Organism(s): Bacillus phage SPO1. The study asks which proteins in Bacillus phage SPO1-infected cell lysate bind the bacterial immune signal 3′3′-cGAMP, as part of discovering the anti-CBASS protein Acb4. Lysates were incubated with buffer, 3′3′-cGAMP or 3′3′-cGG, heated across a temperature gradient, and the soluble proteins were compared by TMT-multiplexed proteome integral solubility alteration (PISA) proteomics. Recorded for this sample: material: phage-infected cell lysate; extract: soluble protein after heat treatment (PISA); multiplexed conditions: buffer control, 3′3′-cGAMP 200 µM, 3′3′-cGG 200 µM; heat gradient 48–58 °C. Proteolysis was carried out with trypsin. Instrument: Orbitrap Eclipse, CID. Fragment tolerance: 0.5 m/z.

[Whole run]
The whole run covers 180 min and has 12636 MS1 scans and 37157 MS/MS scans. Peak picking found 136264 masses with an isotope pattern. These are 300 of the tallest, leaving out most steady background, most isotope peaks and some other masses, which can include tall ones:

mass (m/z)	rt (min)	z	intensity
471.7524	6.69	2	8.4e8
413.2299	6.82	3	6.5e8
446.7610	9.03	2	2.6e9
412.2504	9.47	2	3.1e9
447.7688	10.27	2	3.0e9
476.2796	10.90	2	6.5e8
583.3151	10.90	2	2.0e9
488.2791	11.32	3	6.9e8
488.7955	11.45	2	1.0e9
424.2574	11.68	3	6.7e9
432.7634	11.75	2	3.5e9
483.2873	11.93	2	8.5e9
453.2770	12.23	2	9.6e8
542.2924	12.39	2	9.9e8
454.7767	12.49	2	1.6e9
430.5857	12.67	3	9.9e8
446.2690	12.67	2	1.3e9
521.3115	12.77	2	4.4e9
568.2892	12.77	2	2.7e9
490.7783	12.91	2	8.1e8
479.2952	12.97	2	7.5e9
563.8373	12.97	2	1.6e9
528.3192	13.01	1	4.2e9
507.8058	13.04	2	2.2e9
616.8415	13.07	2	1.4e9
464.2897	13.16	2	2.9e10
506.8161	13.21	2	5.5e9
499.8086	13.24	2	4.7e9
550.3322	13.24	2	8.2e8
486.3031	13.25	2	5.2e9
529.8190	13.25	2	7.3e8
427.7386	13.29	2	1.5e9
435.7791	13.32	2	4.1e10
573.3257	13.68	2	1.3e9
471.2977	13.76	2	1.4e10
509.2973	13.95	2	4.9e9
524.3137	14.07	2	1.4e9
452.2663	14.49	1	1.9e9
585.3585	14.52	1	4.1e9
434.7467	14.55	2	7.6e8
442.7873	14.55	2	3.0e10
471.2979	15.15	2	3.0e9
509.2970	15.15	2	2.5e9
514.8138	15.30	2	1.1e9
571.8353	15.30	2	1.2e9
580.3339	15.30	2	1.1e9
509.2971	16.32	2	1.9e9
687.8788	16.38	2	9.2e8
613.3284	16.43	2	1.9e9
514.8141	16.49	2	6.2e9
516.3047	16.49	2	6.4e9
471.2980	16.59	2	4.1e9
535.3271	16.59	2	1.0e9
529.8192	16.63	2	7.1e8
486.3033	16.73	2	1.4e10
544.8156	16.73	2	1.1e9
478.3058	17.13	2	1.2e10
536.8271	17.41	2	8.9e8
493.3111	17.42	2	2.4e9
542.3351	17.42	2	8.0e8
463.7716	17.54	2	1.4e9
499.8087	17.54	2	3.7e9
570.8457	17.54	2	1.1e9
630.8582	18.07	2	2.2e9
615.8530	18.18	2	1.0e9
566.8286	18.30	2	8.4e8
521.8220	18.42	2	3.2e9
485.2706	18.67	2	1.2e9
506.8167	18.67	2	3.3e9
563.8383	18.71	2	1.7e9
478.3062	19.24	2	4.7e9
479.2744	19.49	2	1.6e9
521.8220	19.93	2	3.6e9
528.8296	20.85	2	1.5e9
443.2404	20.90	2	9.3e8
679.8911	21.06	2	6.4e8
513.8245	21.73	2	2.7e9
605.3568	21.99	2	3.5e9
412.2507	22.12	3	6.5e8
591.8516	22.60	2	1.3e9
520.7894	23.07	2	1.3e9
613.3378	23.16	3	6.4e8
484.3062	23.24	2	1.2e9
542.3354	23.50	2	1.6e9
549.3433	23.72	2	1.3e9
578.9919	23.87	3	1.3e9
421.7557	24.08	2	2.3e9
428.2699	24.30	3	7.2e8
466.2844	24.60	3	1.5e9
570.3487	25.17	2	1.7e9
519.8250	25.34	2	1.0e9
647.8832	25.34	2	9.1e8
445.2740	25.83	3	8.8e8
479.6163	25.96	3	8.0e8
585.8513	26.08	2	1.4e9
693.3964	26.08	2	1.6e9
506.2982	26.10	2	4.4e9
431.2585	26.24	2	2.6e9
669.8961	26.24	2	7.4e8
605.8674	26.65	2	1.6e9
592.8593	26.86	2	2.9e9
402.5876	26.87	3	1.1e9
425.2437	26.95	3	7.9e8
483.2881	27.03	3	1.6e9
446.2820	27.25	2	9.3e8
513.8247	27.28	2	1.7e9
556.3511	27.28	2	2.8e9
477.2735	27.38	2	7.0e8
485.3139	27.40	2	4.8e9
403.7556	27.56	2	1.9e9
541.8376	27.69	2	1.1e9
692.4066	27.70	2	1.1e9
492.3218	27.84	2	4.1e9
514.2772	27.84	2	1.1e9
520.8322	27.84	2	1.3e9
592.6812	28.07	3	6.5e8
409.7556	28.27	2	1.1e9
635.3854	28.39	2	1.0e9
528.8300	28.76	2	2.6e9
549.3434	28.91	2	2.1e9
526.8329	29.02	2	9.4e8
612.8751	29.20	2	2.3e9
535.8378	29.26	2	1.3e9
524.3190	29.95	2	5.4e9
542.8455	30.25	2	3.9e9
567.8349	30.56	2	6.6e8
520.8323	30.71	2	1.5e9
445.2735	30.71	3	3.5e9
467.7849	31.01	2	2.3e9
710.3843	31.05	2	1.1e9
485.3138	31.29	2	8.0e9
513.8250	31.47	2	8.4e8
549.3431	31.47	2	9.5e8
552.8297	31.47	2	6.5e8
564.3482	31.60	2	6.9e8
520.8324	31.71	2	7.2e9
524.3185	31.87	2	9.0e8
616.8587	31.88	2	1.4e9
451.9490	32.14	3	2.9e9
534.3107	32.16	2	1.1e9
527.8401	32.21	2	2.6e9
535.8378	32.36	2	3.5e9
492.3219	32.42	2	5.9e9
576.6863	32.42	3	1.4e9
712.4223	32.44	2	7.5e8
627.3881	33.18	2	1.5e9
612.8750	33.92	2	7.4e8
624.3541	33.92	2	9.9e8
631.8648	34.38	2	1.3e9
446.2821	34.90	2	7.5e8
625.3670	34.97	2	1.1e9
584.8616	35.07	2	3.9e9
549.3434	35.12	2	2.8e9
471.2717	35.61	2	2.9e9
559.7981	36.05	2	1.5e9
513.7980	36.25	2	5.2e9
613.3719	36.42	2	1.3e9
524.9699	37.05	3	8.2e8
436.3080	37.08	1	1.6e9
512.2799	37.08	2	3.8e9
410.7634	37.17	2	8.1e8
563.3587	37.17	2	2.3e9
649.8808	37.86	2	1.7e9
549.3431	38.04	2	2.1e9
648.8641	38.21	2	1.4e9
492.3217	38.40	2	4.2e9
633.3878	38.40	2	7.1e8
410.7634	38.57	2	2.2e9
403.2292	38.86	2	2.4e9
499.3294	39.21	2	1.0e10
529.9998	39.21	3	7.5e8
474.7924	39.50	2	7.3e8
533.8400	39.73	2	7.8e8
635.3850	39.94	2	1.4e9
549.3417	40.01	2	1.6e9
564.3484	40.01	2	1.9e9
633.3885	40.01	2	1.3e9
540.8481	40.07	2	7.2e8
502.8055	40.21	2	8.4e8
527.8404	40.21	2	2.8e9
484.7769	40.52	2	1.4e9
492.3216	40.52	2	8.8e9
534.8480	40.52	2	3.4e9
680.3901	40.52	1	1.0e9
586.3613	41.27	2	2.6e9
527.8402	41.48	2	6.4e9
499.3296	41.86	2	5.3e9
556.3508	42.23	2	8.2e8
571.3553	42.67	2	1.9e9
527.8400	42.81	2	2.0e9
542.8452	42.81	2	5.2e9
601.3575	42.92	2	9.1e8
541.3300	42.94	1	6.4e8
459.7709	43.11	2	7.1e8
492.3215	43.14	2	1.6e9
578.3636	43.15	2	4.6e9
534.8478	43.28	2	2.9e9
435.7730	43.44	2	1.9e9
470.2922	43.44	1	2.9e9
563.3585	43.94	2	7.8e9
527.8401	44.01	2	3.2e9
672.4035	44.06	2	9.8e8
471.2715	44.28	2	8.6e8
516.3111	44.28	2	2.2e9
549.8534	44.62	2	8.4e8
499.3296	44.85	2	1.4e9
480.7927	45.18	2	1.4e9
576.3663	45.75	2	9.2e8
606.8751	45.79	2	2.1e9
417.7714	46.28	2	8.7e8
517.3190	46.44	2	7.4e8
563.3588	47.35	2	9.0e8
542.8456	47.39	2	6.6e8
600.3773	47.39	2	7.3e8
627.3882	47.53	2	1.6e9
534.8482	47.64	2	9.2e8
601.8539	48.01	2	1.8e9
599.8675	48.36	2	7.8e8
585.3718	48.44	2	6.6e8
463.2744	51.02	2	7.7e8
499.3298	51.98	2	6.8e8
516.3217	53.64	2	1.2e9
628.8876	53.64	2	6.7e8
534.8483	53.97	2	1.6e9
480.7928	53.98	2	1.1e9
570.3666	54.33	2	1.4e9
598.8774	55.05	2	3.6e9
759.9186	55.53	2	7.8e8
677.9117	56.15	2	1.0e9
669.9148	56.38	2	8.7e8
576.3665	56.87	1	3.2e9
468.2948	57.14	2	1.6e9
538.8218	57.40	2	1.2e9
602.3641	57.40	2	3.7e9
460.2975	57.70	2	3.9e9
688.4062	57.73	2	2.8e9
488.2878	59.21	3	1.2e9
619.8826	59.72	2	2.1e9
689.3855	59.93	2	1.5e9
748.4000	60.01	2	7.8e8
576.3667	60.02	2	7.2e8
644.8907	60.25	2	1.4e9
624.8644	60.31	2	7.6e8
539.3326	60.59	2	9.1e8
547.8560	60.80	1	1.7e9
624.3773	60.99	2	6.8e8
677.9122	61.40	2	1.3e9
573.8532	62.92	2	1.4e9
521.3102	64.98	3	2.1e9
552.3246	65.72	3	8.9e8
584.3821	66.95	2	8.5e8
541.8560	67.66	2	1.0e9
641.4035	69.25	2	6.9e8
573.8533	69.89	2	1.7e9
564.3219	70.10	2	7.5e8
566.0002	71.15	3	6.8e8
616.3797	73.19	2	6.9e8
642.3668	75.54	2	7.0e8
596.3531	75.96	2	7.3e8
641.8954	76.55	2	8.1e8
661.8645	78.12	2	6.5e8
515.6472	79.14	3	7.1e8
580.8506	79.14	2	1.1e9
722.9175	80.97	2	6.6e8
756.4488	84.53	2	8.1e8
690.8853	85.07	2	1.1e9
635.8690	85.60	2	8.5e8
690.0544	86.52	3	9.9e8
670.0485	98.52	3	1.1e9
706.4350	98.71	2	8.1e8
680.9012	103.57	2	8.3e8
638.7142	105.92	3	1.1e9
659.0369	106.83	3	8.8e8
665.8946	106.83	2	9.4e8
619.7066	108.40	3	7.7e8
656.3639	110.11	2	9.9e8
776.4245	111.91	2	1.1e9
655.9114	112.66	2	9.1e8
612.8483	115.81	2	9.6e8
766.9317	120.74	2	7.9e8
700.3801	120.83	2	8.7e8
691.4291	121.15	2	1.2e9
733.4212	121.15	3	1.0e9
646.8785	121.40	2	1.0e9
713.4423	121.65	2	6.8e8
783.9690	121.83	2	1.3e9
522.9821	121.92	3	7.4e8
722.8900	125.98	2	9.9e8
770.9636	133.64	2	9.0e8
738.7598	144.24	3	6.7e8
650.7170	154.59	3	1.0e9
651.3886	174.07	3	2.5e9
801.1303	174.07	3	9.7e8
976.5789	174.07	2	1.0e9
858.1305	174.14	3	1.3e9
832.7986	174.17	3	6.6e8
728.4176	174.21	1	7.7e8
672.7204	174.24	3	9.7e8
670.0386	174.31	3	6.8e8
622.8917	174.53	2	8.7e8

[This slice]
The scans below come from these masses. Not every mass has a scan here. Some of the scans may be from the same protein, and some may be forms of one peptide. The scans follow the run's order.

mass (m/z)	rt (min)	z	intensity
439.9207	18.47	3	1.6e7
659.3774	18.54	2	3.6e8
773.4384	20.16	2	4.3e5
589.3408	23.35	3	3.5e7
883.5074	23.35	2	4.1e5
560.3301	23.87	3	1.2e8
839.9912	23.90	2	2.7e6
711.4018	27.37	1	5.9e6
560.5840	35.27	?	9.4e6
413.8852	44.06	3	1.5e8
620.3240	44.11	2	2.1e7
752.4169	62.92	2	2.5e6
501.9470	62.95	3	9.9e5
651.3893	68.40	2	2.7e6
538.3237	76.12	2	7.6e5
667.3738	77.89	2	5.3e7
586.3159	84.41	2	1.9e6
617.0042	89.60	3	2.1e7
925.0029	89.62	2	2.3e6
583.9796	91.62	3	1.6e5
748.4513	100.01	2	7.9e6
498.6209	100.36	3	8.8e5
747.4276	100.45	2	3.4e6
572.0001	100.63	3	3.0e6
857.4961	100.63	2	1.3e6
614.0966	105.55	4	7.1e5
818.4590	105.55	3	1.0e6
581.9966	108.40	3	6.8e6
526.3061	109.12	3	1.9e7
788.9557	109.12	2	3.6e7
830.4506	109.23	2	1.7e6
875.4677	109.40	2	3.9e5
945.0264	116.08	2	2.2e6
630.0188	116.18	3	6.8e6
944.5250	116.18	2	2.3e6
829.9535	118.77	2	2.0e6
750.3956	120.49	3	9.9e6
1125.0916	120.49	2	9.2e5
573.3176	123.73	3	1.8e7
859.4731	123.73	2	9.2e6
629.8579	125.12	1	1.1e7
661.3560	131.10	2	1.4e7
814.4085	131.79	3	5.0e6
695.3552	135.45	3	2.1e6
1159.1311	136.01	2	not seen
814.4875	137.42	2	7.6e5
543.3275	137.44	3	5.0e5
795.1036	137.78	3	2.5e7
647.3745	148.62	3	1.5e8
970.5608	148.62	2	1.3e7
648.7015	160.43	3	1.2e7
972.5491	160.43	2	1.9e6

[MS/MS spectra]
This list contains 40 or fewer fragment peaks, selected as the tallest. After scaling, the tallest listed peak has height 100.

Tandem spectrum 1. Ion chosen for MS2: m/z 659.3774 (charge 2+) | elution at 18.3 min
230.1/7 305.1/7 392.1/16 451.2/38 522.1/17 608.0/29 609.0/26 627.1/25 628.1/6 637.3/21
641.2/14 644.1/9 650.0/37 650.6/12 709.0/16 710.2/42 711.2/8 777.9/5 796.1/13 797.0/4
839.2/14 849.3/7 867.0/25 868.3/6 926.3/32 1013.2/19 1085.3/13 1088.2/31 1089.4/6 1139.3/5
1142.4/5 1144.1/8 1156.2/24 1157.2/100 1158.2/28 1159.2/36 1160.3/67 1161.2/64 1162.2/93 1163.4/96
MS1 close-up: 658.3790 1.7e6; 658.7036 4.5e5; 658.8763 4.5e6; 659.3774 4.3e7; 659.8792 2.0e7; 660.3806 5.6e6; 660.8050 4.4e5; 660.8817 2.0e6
Labelled peaks: 522.1 y2 +AK[+304.2071], 710.2 y4 +TS, 839.2 y5 +E, 926.3 y6 +S, 392.1 b1 +[+304.2071]-S, 608.0 b3 +SE, 709.0 b4 +T, 796.1 b5 +S, 867.0 b6 +A, 849.3 b6-H2O, 451.2 y1 or a2, 650.0 precursor-H2O++, 711.2 y4 isotope, 797.0 b5 isotope
Call: [+304.2071]-SSETSAK[+304.2071], probability 99%

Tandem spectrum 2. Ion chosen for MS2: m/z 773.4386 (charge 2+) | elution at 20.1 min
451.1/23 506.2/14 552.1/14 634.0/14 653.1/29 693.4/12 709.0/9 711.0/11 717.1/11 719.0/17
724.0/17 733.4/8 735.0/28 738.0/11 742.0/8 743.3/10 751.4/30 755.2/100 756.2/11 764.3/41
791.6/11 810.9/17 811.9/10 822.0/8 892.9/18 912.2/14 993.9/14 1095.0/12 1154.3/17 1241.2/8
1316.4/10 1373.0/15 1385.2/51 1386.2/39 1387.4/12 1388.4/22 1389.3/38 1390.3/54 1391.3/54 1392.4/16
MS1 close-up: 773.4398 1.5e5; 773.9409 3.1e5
Labelled peaks: 451.1 y1 +K[+304.2071], 552.1 y2 +T, 653.1 y3 +T, 724.0 y4 +A, 912.2 y6 +TS, 1154.3 y8 +NQ, 506.2 b2 +[+304.2071]-SN, 634.0 b3 +Q, 735.0 b4 +T, 822.0 b5 +S, 717.1 b4-H2O, 764.3 precursor-H2O++
Call: [+304.2071]-SNQTSATTK[+304.2071], probability 99%

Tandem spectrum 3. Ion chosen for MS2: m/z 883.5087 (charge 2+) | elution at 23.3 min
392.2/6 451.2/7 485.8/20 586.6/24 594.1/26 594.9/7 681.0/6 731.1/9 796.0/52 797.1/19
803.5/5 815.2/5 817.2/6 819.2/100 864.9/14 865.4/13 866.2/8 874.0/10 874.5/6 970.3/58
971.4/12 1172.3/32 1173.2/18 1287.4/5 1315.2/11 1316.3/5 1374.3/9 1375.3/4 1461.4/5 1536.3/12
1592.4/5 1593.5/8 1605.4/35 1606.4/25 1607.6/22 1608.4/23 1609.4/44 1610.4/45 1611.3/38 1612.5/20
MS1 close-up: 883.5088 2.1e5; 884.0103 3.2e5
Labelled peaks: 970.3 y3 +SK[+304.2071]K[+304.2071], 1172.3 y5 +SD, 586.6 y5++, 1374.3 y7 +SD, 392.2 b1 +[+304.2071]-S, 594.1 b3 +SD, 681.0 b4 +S, 796.0 b5 +D, 865.4 y2-H2O, 864.9 b6-H2O, 797.1 b5 isotope, 971.4 y3 isotope, 1173.2 y5 isotope, 1375.3 y7 isotope
Call: [+304.2071]-SSDSDSK[+304.2071]K[+304.2071], probability 99%

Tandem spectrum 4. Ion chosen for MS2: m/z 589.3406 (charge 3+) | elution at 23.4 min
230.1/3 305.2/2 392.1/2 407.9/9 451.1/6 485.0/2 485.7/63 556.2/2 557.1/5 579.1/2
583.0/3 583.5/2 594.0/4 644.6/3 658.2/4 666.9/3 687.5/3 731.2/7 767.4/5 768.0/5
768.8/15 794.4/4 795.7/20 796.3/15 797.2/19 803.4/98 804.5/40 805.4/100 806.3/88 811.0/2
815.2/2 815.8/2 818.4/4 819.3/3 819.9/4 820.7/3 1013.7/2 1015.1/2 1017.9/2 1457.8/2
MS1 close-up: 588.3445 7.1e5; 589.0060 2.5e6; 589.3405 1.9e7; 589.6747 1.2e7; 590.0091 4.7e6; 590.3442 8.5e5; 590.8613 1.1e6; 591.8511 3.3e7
Same neutral mass as scan 3, at another charge and at about the same time. Shared peaks include that scan's b1, b3 and b5.
Labelled peaks: 485.7 y3++ +SK[+304.2071]K[+304.2071], 644.6 y6++ +DSD, 392.1 b1 +[+304.2071]-S, 594.0 b3 +SD, 796.3 b5 +SD, 658.2 b7++ +SK[+304.2071]
Call: [+304.2071]-SSDSDSK[+304.2071]K[+304.2071], probability 90%

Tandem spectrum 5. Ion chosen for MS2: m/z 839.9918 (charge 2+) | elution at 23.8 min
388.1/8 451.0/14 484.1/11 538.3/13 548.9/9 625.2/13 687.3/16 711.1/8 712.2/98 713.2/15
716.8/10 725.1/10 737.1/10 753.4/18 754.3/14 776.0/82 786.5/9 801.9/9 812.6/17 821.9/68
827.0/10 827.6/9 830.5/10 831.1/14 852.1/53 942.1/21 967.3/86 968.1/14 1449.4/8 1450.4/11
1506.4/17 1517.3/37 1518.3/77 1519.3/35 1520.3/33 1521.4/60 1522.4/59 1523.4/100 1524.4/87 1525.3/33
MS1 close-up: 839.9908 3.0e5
Labelled peaks: 451.0 y1 +K[+304.2071], 538.3 y2 +S, 625.2 y3 +S, 712.2 y4 +S, 827.0 y5 +D, 942.1 y6 +D, 737.1 b1 +[+304.2071]-K[+304.2071], 852.1 b2 +D, 967.3 b3 +D, 830.5 precursor-H2O++, 713.2 y4 isotope, 968.1 b3 isotope
Call: [+304.2071]-K[+304.2071]DDSSSK[+304.2071], probability 99%

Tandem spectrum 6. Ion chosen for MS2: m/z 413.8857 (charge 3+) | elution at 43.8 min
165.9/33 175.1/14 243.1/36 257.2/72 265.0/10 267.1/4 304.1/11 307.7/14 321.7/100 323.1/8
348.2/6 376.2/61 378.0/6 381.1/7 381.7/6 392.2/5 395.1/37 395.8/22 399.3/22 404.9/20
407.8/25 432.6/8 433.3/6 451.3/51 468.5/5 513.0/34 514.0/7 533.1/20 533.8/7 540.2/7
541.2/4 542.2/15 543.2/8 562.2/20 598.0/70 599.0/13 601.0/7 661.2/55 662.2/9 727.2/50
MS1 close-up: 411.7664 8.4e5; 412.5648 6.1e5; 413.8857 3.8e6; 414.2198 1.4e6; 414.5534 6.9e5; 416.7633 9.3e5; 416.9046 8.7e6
Labelled peaks: 175.1 y1 +R, 304.1 y2 +E, 451.3 y3 +F, 598.0 y4 +F, 727.2 y5 +E, 432.6 y6++ +H, 376.2 b1 +[+304.2071]-A, 513.0 b2 +H, 257.2 b2++, 321.7 b3++ +E, 395.1 b4++ +F, 533.1 b6++ +FE, 348.2 a1, 407.8 precursor-H2O+++, 514.0 b2 isotope, 599.0 y4 isotope
Call: [+304.2071]-AHEFFER, probability 99%

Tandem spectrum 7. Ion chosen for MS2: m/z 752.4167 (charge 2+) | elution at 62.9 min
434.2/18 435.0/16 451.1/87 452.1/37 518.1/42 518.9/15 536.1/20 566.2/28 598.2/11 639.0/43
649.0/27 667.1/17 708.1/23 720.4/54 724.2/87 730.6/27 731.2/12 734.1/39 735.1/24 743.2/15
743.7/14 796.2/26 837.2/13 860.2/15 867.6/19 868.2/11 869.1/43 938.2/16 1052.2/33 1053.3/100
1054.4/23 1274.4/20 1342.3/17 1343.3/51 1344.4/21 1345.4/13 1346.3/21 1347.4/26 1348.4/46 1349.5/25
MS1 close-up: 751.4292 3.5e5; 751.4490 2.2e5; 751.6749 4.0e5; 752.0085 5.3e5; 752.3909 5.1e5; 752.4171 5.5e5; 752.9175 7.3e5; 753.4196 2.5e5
Labelled peaks: 451.1 y1 +K[+304.2071], 566.2 y2 +D, 708.1 y4 +AA, 837.2 y5 +E, 1052.2 y7 +SQ, 667.1 b3 +[+304.2071]-FSQ, 796.2 b4 +E, 1053.3 b7 +AAD, 434.2 y1-NH3, 743.2 precursor-H2O++, 1054.4 b7 isotope
Call: [+304.2071]-FSQEAADK[+304.2071], probability 98%

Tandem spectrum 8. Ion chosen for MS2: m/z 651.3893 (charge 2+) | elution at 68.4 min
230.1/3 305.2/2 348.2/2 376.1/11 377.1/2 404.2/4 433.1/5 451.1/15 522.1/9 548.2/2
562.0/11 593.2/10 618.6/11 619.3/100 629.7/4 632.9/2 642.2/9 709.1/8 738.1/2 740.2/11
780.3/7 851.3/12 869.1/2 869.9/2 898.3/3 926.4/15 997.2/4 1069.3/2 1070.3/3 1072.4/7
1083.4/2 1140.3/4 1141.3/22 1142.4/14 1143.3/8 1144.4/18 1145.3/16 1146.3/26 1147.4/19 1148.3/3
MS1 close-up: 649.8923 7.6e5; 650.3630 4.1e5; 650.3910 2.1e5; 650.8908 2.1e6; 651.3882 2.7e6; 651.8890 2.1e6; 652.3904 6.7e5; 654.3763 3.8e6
Labelled peaks: 451.1 y1 +K[+304.2071], 522.1 y2 +A, 593.2 y3 +A, 740.2 y4 +F, 926.4 y6 +GE, 376.1 b1 +[+304.2071]-A, 562.0 b3 +GE, 709.1 b4 +F, 780.3 b5 +A, 851.3 b6 +A, 348.2 a1, 642.2 precursor-H2O++, 377.1 b1 isotope
Call: [+304.2071]-AGEFAAK[+304.2071], probability 99%

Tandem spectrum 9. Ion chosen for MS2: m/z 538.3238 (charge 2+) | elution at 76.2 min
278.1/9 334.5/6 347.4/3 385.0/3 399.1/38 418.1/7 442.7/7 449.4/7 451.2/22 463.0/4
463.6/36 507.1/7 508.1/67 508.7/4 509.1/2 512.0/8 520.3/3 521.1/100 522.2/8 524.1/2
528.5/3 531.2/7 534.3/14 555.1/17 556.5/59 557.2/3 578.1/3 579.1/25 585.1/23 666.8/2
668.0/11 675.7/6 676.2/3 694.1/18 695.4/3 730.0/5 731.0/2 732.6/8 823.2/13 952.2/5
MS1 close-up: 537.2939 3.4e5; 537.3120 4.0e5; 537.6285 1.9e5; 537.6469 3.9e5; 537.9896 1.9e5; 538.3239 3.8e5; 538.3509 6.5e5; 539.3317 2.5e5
Labelled peaks: none made
Call: none found

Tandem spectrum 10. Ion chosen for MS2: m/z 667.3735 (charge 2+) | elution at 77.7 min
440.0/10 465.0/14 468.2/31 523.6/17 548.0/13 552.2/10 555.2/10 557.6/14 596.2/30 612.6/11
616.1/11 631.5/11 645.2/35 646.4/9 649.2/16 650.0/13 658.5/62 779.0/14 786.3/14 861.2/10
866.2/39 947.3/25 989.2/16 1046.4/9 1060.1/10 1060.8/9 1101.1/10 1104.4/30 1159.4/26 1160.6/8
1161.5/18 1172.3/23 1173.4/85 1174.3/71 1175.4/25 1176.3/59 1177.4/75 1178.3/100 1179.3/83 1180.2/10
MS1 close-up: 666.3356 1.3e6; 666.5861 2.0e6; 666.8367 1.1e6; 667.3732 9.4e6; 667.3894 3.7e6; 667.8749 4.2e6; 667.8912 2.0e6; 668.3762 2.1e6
Labelled peaks: 616.1 y6, 779.0 y7 +Y, 866.2 y8 +S, 468.2 b1 +[+304.2071]-Y, 555.2 b2 +S, 947.3 b6, 1159.4 b8 +IV, 440.0 a1, 658.5 precursor-H2O++
Call: [+304.2071]-YSYGTAIVR, probability 99%

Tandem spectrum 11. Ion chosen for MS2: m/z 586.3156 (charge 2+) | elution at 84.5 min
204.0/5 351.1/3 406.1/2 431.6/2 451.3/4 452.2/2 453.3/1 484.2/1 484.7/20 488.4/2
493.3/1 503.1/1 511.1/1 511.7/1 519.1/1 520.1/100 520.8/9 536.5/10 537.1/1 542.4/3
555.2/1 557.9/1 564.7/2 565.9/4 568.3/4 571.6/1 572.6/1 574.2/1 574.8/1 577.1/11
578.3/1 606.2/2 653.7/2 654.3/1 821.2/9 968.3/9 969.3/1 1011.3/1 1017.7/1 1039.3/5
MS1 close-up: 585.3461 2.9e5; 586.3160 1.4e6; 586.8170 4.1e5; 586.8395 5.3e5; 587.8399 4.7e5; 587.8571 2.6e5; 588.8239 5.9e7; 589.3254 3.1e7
Labelled peaks: 204.0 y2 +AN, 351.1 y3 +F, 565.9 y5 +SQ, 821.2 b5, 968.3 b6 +F, 1039.3 b7 +A, 577.1 precursor-H2O++, 969.3 b6 isotope
Call: [+304.2071]-TSLSQFAN, probability 99%

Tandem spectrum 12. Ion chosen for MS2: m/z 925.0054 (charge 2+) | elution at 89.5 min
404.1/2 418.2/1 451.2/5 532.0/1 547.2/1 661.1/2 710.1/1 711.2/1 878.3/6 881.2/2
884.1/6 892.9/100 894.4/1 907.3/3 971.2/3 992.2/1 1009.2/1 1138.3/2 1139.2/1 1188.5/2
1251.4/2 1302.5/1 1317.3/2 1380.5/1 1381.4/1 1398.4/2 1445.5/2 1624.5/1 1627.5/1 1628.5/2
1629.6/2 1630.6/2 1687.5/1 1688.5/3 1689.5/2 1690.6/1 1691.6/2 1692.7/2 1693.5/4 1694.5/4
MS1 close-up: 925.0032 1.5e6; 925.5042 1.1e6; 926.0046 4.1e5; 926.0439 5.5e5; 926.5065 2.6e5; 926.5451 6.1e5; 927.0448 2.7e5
Labelled peaks: 451.2 y1 +K[+304.2071], 878.3 y6, 971.2 b5, 1398.4 b10
Call: [+304.2071]-LEYM[+15.9949]NPGSSVK[+304.2071], probability 85%; alternatively [+304.2071]-VQEGYQELM[+15.9949]K[+304.2071], probability 5%

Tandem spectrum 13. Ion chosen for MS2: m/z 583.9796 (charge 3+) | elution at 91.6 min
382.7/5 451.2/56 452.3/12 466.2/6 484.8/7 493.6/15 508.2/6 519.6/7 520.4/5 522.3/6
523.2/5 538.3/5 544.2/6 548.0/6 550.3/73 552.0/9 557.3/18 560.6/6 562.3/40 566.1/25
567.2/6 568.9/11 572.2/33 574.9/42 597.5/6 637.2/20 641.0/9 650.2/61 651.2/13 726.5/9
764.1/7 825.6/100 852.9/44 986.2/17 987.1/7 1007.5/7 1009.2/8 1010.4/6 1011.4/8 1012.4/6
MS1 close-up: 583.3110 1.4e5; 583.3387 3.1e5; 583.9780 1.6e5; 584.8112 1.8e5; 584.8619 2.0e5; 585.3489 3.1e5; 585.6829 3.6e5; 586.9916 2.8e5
Labelled peaks: 451.2 y1 +K[+304.2071], 764.1 y4 +LAE, 382.7 y4++, 557.3 y7++ +GYE, 637.2 b2 +[+304.2071]-NW[+31.9898], 986.2 b5 +GYE, 493.6 b5++, 550.3 b6++ +L, 650.2 b8++ +AE, 519.6 y6-H2O++, 452.3 y1 isotope, 987.1 b5 isotope
Call: [+304.2071]-NW[+31.9898]GYELAEK[+304.2071], probability 90%

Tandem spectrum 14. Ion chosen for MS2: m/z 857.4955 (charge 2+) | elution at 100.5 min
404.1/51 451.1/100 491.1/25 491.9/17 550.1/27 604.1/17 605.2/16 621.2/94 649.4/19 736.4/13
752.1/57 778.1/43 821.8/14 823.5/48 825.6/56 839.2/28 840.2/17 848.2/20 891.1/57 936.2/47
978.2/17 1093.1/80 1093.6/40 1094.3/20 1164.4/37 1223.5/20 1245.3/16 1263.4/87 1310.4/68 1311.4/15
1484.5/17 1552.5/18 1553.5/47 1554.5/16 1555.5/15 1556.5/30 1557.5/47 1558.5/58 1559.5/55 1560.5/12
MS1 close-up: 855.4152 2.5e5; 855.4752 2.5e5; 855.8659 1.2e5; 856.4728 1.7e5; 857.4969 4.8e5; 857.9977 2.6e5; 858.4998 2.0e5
Labelled peaks: 451.1 y1 +K[+304.2071], 621.2 y3 +AV, 736.4 y4 +D, 823.5 y5 +S, 936.2 y6 +L, 1223.5 y9 +SAE, 1310.4 y10 +S, 404.1 b1 +[+304.2071]-V, 491.1 b2 +S, 649.4 b4 +SA, 778.1 b5 +E, 891.1 b6 +L, 978.2 b7 +S, 1164.4 b9 +DA, 1263.4 b10 +V, 604.1 y3-NH3, 1245.3 b10-H2O, 550.1 y2 or a3, 848.2 precursor-H2O++, 1311.4 y10 isotope
Call: [+304.2071]-VSSAELSDAVK[+304.2071], probability 99%

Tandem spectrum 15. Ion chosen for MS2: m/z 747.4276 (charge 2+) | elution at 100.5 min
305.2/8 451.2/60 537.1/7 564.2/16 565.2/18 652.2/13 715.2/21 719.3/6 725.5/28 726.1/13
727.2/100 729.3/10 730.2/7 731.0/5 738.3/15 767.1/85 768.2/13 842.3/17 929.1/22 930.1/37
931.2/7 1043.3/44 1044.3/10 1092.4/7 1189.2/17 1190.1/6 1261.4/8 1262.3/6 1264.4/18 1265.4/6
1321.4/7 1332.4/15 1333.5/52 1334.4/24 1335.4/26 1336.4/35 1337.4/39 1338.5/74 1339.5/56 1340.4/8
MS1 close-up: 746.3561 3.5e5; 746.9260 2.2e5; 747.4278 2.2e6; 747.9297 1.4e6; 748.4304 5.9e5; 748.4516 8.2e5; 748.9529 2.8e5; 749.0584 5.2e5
Labelled peaks: 451.2 y1 +K[+304.2071], 564.2 y2 +I, 727.2 y3 +Y, 842.3 y4 +D, 1092.4 y6 +YS, 565.2 b2 +[+304.2071]-PY, 652.2 b3 +S, 767.1 b4 +D, 930.1 b5 +Y, 1043.3 b6 +I, 537.1 a2, 738.3 precursor-H2O++, 768.2 b4 isotope, 931.2 b5 isotope, 1044.3 b6 isotope
Call: [+304.2071]-PYSDYIK[+304.2071], probability 99%

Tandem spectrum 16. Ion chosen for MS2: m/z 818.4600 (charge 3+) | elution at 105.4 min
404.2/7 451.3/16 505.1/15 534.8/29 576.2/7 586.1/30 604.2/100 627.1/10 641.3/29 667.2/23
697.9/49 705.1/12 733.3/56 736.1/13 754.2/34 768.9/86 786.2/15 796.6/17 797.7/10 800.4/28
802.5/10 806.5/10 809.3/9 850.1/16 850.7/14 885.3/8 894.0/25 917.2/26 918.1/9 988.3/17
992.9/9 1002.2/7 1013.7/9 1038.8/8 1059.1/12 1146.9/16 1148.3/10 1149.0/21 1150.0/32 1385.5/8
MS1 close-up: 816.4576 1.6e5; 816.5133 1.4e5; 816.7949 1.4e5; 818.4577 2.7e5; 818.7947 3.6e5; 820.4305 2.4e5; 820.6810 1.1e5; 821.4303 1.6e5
Labelled peaks: 451.3 y1 +K[+304.2071], 667.2 y3 +SE, 754.2 y4 +S, 917.2 y5 +Y, 988.3 y6 +A, 1059.1 y7 +A, 1385.5 y10 +NVL, 534.8 b4++, 641.3 b6++ +NV, 697.9 b7++ +L, 733.3 b8++ +A, 768.9 b9++ +A, 850.1 b10++ +Y, 894.0 b11++ +S, 1002.2 b13++ +SE, 992.9 b13-H2O++, 806.5 b2-H2O or y12-H2O++, 918.1 y5 isotope
Call: [+304.2071]-SK[+304.2071]EDNVLAAYSSEK[+304.2071], probability 99%

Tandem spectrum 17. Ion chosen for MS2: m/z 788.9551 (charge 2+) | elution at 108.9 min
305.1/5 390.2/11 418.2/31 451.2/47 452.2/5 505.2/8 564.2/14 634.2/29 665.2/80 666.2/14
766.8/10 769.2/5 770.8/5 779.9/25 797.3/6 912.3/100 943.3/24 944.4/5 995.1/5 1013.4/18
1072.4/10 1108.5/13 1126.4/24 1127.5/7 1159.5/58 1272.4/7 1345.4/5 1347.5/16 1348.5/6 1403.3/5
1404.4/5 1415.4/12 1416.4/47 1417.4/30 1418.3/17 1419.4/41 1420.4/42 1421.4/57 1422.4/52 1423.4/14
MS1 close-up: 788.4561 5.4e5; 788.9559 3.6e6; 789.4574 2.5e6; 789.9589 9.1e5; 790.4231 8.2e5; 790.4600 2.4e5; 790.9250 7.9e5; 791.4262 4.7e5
Labelled peaks: 451.2 y1 +K[+304.2071], 564.2 y2 +L, 665.2 y3 +T, 943.3 y5 +YD, 1072.4 y6 +E, 1159.5 y7 +S, 418.2 b1 +[+304.2071]-L, 505.2 b2 +S, 634.2 b3 +E, 797.3 b4 +Y, 912.3 b5 +D, 1013.4 b6 +T, 1126.4 b7 +L, 1108.5 b7-H2O, 390.2 a1, 779.9 precursor-H2O++, 452.2 y1 isotope, 666.2 y3 isotope, 944.4 y5 isotope, 1127.5 b7 isotope
Call: [+304.2071]-LSEYDTLK[+304.2071], probability 99%

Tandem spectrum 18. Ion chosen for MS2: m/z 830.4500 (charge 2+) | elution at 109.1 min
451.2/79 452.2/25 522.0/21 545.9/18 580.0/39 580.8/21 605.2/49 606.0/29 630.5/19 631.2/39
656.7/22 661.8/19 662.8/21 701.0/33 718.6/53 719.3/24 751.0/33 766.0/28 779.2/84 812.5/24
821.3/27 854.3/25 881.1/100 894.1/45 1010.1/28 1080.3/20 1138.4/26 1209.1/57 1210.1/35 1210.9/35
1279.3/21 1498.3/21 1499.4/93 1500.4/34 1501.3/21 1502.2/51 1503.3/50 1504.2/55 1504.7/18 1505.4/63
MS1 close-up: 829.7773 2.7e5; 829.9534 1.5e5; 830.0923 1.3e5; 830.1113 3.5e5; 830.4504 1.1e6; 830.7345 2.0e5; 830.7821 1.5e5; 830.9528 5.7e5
Labelled peaks: 451.2 y1 +K[+304.2071], 522.0 y2 +A, 779.2 y4 +EQ, 894.1 y5 +D, 1080.3 y6 +W, 580.0 b2 +[+304.2071]-FQ, 766.0 b3 +W, 881.1 b4 +D, 1010.1 b5 +E, 1209.1 b7 +QA, 821.3 precursor-H2O++, 452.2 y1 isotope, 1210.1 b7 isotope
Call: [+304.2071]-FQWDEQAK[+304.2071], probability 99%

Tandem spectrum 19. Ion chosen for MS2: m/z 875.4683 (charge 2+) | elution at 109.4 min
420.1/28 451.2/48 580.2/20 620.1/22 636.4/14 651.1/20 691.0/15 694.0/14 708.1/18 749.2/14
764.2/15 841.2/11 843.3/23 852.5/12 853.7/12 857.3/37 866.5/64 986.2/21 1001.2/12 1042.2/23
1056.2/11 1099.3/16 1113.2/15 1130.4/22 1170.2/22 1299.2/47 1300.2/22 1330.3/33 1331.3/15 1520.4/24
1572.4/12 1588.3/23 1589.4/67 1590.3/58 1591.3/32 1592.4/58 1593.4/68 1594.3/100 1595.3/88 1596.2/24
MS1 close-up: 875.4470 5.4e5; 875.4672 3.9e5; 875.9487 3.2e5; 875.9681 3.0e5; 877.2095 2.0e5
Same neutral mass as scan 13, in a different charge state, but 18 min later. The peaks in common include that scan's b5, y1 and y4.
Labelled peaks: 451.2 y1 +K[+304.2071], 580.2 y2 +E, 651.1 y3 +A, 764.2 y4 +L, 1056.2 y6 +YE, 1113.2 y7 +G, 694.0 b3 +[+304.2071]-NW[+31.9898]G, 857.3 b4 +Y, 986.2 b5 +E, 1099.3 b6 +L, 1170.2 b7 +A, 1299.2 b8 +E, 620.1 b2-NH3, 866.5 precursor-H2O++, 1300.2 b8 isotope
Call: [+304.2071]-NW[+31.9898]GYELAEK[+304.2071], probability 90%

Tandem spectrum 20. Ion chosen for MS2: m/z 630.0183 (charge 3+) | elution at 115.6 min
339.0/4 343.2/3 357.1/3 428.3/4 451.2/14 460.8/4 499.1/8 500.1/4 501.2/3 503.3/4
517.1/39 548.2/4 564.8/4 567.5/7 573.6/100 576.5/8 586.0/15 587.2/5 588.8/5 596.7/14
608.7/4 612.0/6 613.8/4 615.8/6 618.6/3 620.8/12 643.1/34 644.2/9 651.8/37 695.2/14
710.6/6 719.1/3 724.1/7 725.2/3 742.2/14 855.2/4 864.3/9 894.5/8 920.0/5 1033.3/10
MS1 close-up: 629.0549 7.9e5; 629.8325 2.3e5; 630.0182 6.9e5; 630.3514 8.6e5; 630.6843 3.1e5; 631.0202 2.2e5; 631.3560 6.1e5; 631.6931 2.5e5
Labelled peaks: 499.1 y5, 586.0 y6 +S, 643.1 y7 +G, 742.2 y8 +V, 855.2 y9 +I, 1033.3 b7, 517.1 b7++, 573.6 b8++ +I, 651.8 b10++ +VG, 695.2 b11++ +S, 564.8 b8-H2O++, 587.2 y6 isotope, 644.2 y7 isotope
Call: [+304.2071]-ISGQDDIIVGSPVAGR, probability 90%

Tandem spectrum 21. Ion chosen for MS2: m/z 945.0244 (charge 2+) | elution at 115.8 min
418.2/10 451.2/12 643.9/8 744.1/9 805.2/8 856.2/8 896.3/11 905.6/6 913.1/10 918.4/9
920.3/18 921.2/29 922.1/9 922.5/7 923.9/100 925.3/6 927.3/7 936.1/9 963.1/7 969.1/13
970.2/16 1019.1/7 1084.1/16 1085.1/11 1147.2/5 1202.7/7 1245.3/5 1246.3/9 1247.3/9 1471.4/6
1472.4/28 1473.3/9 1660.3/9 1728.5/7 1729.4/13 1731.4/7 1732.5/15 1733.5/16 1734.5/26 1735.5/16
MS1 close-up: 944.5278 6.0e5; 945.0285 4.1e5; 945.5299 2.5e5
Labelled peaks: 418.2 b1 +[+304.2071]-I
Call: [+304.2071]-ISGQDDIIVGSPVAGR isolated at M+1, probability 55%

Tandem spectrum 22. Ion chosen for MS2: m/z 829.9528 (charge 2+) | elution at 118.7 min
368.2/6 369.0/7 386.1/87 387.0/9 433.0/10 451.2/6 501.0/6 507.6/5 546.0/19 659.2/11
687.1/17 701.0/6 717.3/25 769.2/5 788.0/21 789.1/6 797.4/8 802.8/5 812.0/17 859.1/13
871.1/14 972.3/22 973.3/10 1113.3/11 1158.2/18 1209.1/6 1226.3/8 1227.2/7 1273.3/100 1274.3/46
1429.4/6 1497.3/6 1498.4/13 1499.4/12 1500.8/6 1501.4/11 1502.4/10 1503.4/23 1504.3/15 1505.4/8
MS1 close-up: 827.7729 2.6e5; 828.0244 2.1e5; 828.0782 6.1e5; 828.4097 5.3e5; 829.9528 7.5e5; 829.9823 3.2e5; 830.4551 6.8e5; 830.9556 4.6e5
Labelled peaks: 386.1 y3 +PNR, 501.0 y4 +D, 687.1 y6 +GE, 871.1 y8 +AI, 1113.3 y10 +LE, 1226.3 y11 +I, 433.0 b1 +[+304.2071]-Q, 546.0 b2 +I, 659.2 b3 +L, 788.0 b4 +E, 859.1 b5 +A, 972.3 b6 +I, 1158.2 b8 +GE, 1273.3 b9 +D, 369.0 y3-NH3, 387.0 y3 isotope, 789.1 b4 isotope, 973.3 b6 isotope, 1227.2 y11 isotope, 1274.3 b9 isotope
Call: [+304.2071]-QILEAIGEDPNR, probability 99%

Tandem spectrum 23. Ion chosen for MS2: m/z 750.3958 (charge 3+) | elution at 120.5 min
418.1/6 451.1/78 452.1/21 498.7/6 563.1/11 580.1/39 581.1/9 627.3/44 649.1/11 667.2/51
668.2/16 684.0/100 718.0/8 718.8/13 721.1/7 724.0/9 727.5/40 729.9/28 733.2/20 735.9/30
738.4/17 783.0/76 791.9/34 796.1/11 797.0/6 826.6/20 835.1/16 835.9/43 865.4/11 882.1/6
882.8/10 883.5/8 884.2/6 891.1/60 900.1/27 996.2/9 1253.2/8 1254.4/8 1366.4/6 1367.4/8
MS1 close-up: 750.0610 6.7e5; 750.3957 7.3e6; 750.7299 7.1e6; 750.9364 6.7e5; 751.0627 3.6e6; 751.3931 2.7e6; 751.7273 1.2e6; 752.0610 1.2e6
Labelled peaks: 451.1 y1 +K[+304.2071], 580.1 y2 +E, 667.2 y3 +S, 883.5 y5 +SE, 1254.4 y8 +EEL, 729.9 y10++ +GF, 418.1 b1 +[+304.2071]-L, 627.3 b9++, 1366.4 b10 +L, 684.0 b10++, 727.5 b11++ +S, 791.9 b12++ +E, 835.9 b13++ +S, 900.1 b14++ +E, 649.1 y3-H2O, 783.0 b12-H2O++, 718.8 b11-H2O++ or b11-NH3++, 452.1 y1 isotope, 581.1 y2 isotope, 668.2 y3 isotope
Call: [+304.2071]-LQSGTGFEELSESEK[+304.2071], probability 99%

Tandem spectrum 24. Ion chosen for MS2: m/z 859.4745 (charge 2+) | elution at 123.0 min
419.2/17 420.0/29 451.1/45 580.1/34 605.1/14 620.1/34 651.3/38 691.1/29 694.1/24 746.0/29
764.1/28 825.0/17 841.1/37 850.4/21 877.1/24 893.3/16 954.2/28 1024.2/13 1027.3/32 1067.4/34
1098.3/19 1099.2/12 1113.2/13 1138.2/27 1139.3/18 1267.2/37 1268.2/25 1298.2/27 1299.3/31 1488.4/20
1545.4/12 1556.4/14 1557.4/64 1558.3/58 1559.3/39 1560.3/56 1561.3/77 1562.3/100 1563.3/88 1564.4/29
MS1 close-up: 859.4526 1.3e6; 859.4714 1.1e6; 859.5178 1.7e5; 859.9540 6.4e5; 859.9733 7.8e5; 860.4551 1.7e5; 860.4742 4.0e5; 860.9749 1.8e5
Against scan 13, this peptide measures about 31.98 Da lighter. Recurring here: that scan's y1 and y4. Moved by the same mass: that scan's b2 to 605.1, b5 to 954.2.
Labelled peaks: 451.1 y1 +K[+304.2071], 580.1 y2 +E, 651.3 y3 +A, 764.1 y4 +L, 893.3 y5 +E, 1113.2 y7 +GY, 1299.3 y8 +W, 419.2 b1 +[+304.2071]-N, 605.1 b2 +W, 825.0 b4 +GY, 954.2 b5 +E, 1067.4 b6 +L, 1138.2 b7 +A, 1267.2 b8 +E, 850.4 precursor-H2O++, 1139.3 b7 isotope, 1268.2 b8 isotope
Call: [+304.2071]-NWGYELAEK[+304.2071], probability 99%

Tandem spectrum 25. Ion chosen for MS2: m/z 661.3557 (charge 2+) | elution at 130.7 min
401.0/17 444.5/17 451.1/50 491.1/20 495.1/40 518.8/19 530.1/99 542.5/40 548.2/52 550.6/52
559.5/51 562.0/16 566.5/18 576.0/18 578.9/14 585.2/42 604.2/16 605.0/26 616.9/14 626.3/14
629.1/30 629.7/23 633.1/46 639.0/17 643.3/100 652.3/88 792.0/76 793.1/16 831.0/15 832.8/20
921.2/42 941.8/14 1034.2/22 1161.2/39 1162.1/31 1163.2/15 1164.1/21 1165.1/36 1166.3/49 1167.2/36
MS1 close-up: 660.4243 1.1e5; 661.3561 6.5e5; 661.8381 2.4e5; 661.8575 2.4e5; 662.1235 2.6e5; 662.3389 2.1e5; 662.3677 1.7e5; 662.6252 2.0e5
Labelled peaks: 401.0 y3 +LLR, 530.1 y4 +E, 491.1 b2 +[+304.2071]-GE, 792.0 b4 +WD, 921.2 b5 +E, 1034.2 b6 +L, 652.3 precursor-H2O++, 793.1 b4 isotope
Call: [+304.2071]-GEWDELLR, probability 85%

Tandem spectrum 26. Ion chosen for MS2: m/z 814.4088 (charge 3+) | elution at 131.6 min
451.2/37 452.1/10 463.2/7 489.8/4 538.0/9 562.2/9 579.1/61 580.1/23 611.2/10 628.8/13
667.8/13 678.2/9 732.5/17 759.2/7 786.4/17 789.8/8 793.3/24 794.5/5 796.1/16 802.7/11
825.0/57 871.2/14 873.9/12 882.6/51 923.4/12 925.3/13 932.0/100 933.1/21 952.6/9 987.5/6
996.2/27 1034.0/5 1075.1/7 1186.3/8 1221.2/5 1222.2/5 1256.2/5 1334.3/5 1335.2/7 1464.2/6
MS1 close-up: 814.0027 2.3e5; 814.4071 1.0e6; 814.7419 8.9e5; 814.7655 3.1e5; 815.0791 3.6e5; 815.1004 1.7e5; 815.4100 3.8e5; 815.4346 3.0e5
Labelled peaks: 451.2 y1 +K[+304.2071], 579.1 y2 +Q, 678.2 y3 +V, 793.3 y4 +D, 489.8 y6++ +NA, 1221.2 b7, 1334.3 b8 +L, 667.8 b8++, 732.5 b9++ +E, 789.8 b10++ +N, 825.0 b11++ +A, 882.6 b12++ +D, 932.0 b13++ +V, 562.2 b2-H2O or y2-NH3, 611.2 b7++ or y8++, 452.1 y1 isotope, 794.5 y4 isotope
Call: [+304.2071]-QM[+15.9949]SYDEFLENADVQK[+304.2071], probability 99%

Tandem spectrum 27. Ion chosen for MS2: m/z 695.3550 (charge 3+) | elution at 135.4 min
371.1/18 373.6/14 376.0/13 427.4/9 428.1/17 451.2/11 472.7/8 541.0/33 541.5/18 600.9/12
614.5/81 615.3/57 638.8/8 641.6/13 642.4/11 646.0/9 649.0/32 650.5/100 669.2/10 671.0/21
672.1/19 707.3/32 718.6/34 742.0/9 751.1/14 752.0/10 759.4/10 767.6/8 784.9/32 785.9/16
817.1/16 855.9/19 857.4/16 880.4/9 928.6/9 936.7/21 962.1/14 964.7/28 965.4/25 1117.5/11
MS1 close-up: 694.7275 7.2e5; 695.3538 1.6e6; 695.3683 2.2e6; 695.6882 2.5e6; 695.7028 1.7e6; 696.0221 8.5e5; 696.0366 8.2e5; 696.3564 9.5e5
Labelled peaks: 671.0 y6, 784.9 y7 +N, 855.9 y8 +A, 371.1 b4++, 427.4 b5++ +I, 541.0 b7++ +LN, 614.5 b8++ +F, 650.5 b9++ +A, 707.3 b10++ +N, 936.7 b14++, 964.7 b15++ +G, 785.9 y7 isotope
Call: [+304.2071]-HDAIILNFANPDM[+15.9949]VGH, probability 99%

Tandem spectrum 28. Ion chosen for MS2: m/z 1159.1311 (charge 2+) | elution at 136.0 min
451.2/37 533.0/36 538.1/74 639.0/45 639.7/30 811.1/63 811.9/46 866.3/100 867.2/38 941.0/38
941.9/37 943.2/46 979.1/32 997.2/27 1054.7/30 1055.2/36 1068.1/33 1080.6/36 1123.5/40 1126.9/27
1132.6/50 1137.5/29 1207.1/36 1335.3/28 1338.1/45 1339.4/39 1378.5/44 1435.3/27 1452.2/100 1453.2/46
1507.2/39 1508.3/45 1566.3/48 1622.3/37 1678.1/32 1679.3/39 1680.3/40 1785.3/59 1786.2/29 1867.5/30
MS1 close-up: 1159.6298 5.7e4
Labelled peaks: 1207.1 y8, 1507.2 y11 +ENG, 1622.3 y12 +D, 1785.3 y13 +Y, 1054.7 b6, 1452.2 b10, 1679.3 b12 +NL, 1453.2 b10 isotope, 1508.3 y11 isotope, 1680.3 b12 isotope, 1786.2 y13 isotope
Call: [+304.2071]-EVYDENGNIINLTSK[+304.2071], probability 99%

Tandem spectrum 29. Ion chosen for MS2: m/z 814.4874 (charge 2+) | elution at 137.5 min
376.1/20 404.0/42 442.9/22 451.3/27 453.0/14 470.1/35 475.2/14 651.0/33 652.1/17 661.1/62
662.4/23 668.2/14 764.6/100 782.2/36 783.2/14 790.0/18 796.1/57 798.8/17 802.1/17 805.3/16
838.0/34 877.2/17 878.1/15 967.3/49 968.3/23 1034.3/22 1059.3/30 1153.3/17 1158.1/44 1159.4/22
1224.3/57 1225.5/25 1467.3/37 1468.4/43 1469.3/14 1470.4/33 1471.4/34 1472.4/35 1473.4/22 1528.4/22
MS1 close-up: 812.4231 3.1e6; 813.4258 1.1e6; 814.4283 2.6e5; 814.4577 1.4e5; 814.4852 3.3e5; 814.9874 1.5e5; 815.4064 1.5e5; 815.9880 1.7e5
Labelled peaks: 470.1 y4, 668.2 y6 +VV, 967.3 y9 +EGL, 1153.3 y11 +AD, 1224.3 y12 +A, 404.0 b1 +[+304.2071]-V, 475.2 b2 +A, 661.1 b4 +AD, 790.0 b5 +E, 1059.3 b8 +GLV, 453.0 y4-NH3, 376.1 a1, 805.3 precursor-H2O++, 968.3 y9 isotope
Call: [+304.2071]-VAADEGLVVPVVR, probability 98%

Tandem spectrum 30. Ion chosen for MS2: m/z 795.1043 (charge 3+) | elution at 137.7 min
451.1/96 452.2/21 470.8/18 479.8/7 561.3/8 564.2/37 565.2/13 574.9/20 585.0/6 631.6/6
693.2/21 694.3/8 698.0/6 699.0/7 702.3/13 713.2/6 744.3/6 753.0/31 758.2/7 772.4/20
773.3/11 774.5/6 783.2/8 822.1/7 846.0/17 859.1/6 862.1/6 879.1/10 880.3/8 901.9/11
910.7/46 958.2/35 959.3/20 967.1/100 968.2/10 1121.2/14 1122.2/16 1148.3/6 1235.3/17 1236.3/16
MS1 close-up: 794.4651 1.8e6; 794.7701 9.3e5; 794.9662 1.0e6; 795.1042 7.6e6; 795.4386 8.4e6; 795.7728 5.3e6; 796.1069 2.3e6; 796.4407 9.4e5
Labelled peaks: 451.1 y1 +K[+304.2071], 564.2 y2 +I, 693.2 y3 +E, 822.1 y4 +E, 879.1 y5 +G, 1148.3 y8 +PAT, 574.9 y8++, 631.6 y9++ +N, 713.2 y10++ +Y, 758.2 b4, 859.1 b5 +T, 958.2 b6 +V, 1121.2 b7 +Y, 1235.3 b8 +N, 702.3 b10++ +PA, 753.0 b11++ +T, 846.0 b13++ +GE, 910.7 b14++ +E, 967.1 b15++ +I, 862.1 y5-NH3, 772.4 b12-H2O++, 452.2 y1 isotope, 565.2 y2 isotope, 694.3 y3 isotope, 959.3 b6 isotope
Call: [+304.2071]-PDQLTVYNPATGEEIK[+304.2071], probability 99%

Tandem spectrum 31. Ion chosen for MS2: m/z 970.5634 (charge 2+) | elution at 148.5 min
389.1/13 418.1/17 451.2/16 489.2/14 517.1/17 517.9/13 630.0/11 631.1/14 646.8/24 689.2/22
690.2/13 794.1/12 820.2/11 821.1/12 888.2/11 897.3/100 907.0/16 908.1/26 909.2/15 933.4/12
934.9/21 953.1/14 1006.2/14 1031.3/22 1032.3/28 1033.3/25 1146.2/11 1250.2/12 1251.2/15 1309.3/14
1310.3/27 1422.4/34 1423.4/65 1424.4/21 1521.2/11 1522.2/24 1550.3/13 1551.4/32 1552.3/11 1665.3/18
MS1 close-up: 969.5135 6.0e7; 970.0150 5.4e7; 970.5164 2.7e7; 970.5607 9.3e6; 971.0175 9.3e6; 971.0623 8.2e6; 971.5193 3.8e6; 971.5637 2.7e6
Labelled peaks: 451.2 y1 +K[+304.2071], 820.2 b5
Call: [+304.2071]-VSITDDAIEAAVK[+304.2071], probability 90%

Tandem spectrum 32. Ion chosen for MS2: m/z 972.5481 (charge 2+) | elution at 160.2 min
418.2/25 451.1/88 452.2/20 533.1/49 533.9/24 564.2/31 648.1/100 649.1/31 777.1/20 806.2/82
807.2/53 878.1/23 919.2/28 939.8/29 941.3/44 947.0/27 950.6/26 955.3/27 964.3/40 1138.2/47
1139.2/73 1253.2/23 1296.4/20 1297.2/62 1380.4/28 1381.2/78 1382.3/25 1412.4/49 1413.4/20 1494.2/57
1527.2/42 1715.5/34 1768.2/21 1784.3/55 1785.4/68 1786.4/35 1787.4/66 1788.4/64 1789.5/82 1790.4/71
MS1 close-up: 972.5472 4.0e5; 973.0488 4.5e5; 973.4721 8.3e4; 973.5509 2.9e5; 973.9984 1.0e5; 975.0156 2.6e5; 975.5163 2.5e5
Labelled peaks: 451.1 y1 +K[+304.2071], 564.2 y2 +L, 806.2 y4 +NQ, 919.2 y5 +I, 1296.4 y8 +ETF, 418.2 b1 +[+304.2071]-L, 533.1 b2 +D, 648.1 b3 +D, 777.1 b4 +E, 878.1 b5 +T, 1380.4 b9, 964.3 precursor-NH3++, 452.2 y1 isotope, 649.1 b3 isotope, 807.2 y4 isotope
Call: [+304.2071]-LDDETFINQLK[+304.2071], probability 99%

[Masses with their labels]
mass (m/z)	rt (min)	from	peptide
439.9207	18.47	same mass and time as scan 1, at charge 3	[+304.2071]-SSETSAK[+304.2071]
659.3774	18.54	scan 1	[+304.2071]-SSETSAK[+304.2071]
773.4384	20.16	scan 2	[+304.2071]-SNQTSATTK[+304.2071]
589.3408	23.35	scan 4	[+304.2071]-SSDSDSK[+304.2071]K[+304.2071]
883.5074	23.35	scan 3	[+304.2071]-SSDSDSK[+304.2071]K[+304.2071]
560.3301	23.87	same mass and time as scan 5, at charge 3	[+304.2071]-K[+304.2071]DDSSSK[+304.2071]
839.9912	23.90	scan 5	[+304.2071]-K[+304.2071]DDSSSK[+304.2071]
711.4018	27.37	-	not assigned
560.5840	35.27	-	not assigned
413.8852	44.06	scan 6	[+304.2071]-AHEFFER
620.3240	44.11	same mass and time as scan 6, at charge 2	[+304.2071]-AHEFFER
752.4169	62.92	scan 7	[+304.2071]-FSQEAADK[+304.2071]
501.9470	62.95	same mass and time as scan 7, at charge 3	[+304.2071]-FSQEAADK[+304.2071]
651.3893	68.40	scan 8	[+304.2071]-AGEFAAK[+304.2071]
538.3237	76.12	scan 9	not assigned
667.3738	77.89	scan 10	[+304.2071]-YSYGTAIVR
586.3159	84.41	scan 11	[+304.2071]-TSLSQFAN
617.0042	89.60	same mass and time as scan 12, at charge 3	[+304.2071]-LEYM[+15.9949]NPGSSVK[+304.2071]
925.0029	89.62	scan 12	[+304.2071]-LEYM[+15.9949]NPGSSVK[+304.2071]
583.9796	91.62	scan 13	[+304.2071]-NW[+31.9898]GYELAEK[+304.2071]
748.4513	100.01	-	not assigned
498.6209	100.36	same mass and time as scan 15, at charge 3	[+304.2071]-PYSDYIK[+304.2071]
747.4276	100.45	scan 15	[+304.2071]-PYSDYIK[+304.2071]
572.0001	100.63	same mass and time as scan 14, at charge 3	[+304.2071]-VSSAELSDAVK[+304.2071]
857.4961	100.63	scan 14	[+304.2071]-VSSAELSDAVK[+304.2071]
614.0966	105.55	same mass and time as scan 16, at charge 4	[+304.2071]-SK[+304.2071]EDNVLAAYSSEK[+304.2071]
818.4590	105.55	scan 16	[+304.2071]-SK[+304.2071]EDNVLAAYSSEK[+304.2071]
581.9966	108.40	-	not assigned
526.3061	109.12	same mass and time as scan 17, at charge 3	[+304.2071]-LSEYDTLK[+304.2071]
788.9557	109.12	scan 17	[+304.2071]-LSEYDTLK[+304.2071]
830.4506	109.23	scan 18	[+304.2071]-FQWDEQAK[+304.2071]
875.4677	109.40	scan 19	[+304.2071]-NW[+31.9898]GYELAEK[+304.2071]
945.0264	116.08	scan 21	[+304.2071]-ISGQDDIIVGSPVAGR isolated at M+1 (uncertain)
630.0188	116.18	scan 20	[+304.2071]-ISGQDDIIVGSPVAGR
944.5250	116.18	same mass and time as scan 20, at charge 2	[+304.2071]-ISGQDDIIVGSPVAGR
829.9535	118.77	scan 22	[+304.2071]-QILEAIGEDPNR
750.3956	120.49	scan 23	[+304.2071]-LQSGTGFEELSESEK[+304.2071]
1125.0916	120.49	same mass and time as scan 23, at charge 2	[+304.2071]-LQSGTGFEELSESEK[+304.2071]
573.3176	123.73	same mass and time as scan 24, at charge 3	[+304.2071]-NWGYELAEK[+304.2071]
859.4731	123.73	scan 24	[+304.2071]-NWGYELAEK[+304.2071]
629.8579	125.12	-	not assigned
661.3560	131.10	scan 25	[+304.2071]-GEWDELLR
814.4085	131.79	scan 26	[+304.2071]-QM[+15.9949]SYDEFLENADVQK[+304.2071]
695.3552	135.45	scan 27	[+304.2071]-HDAIILNFANPDM[+15.9949]VGH
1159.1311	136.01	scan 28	[+304.2071]-EVYDENGNIINLTSK[+304.2071]
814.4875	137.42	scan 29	[+304.2071]-VAADEGLVVPVVR
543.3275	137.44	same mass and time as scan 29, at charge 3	[+304.2071]-VAADEGLVVPVVR
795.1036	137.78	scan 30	[+304.2071]-PDQLTVYNPATGEEIK[+304.2071]
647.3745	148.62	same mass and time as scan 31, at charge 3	[+304.2071]-VSITDDAIEAAVK[+304.2071]
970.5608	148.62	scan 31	[+304.2071]-VSITDDAIEAAVK[+304.2071]
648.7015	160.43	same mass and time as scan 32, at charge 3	[+304.2071]-LDDETFINQLK[+304.2071]
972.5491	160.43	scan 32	[+304.2071]-LDDETFINQLK[+304.2071]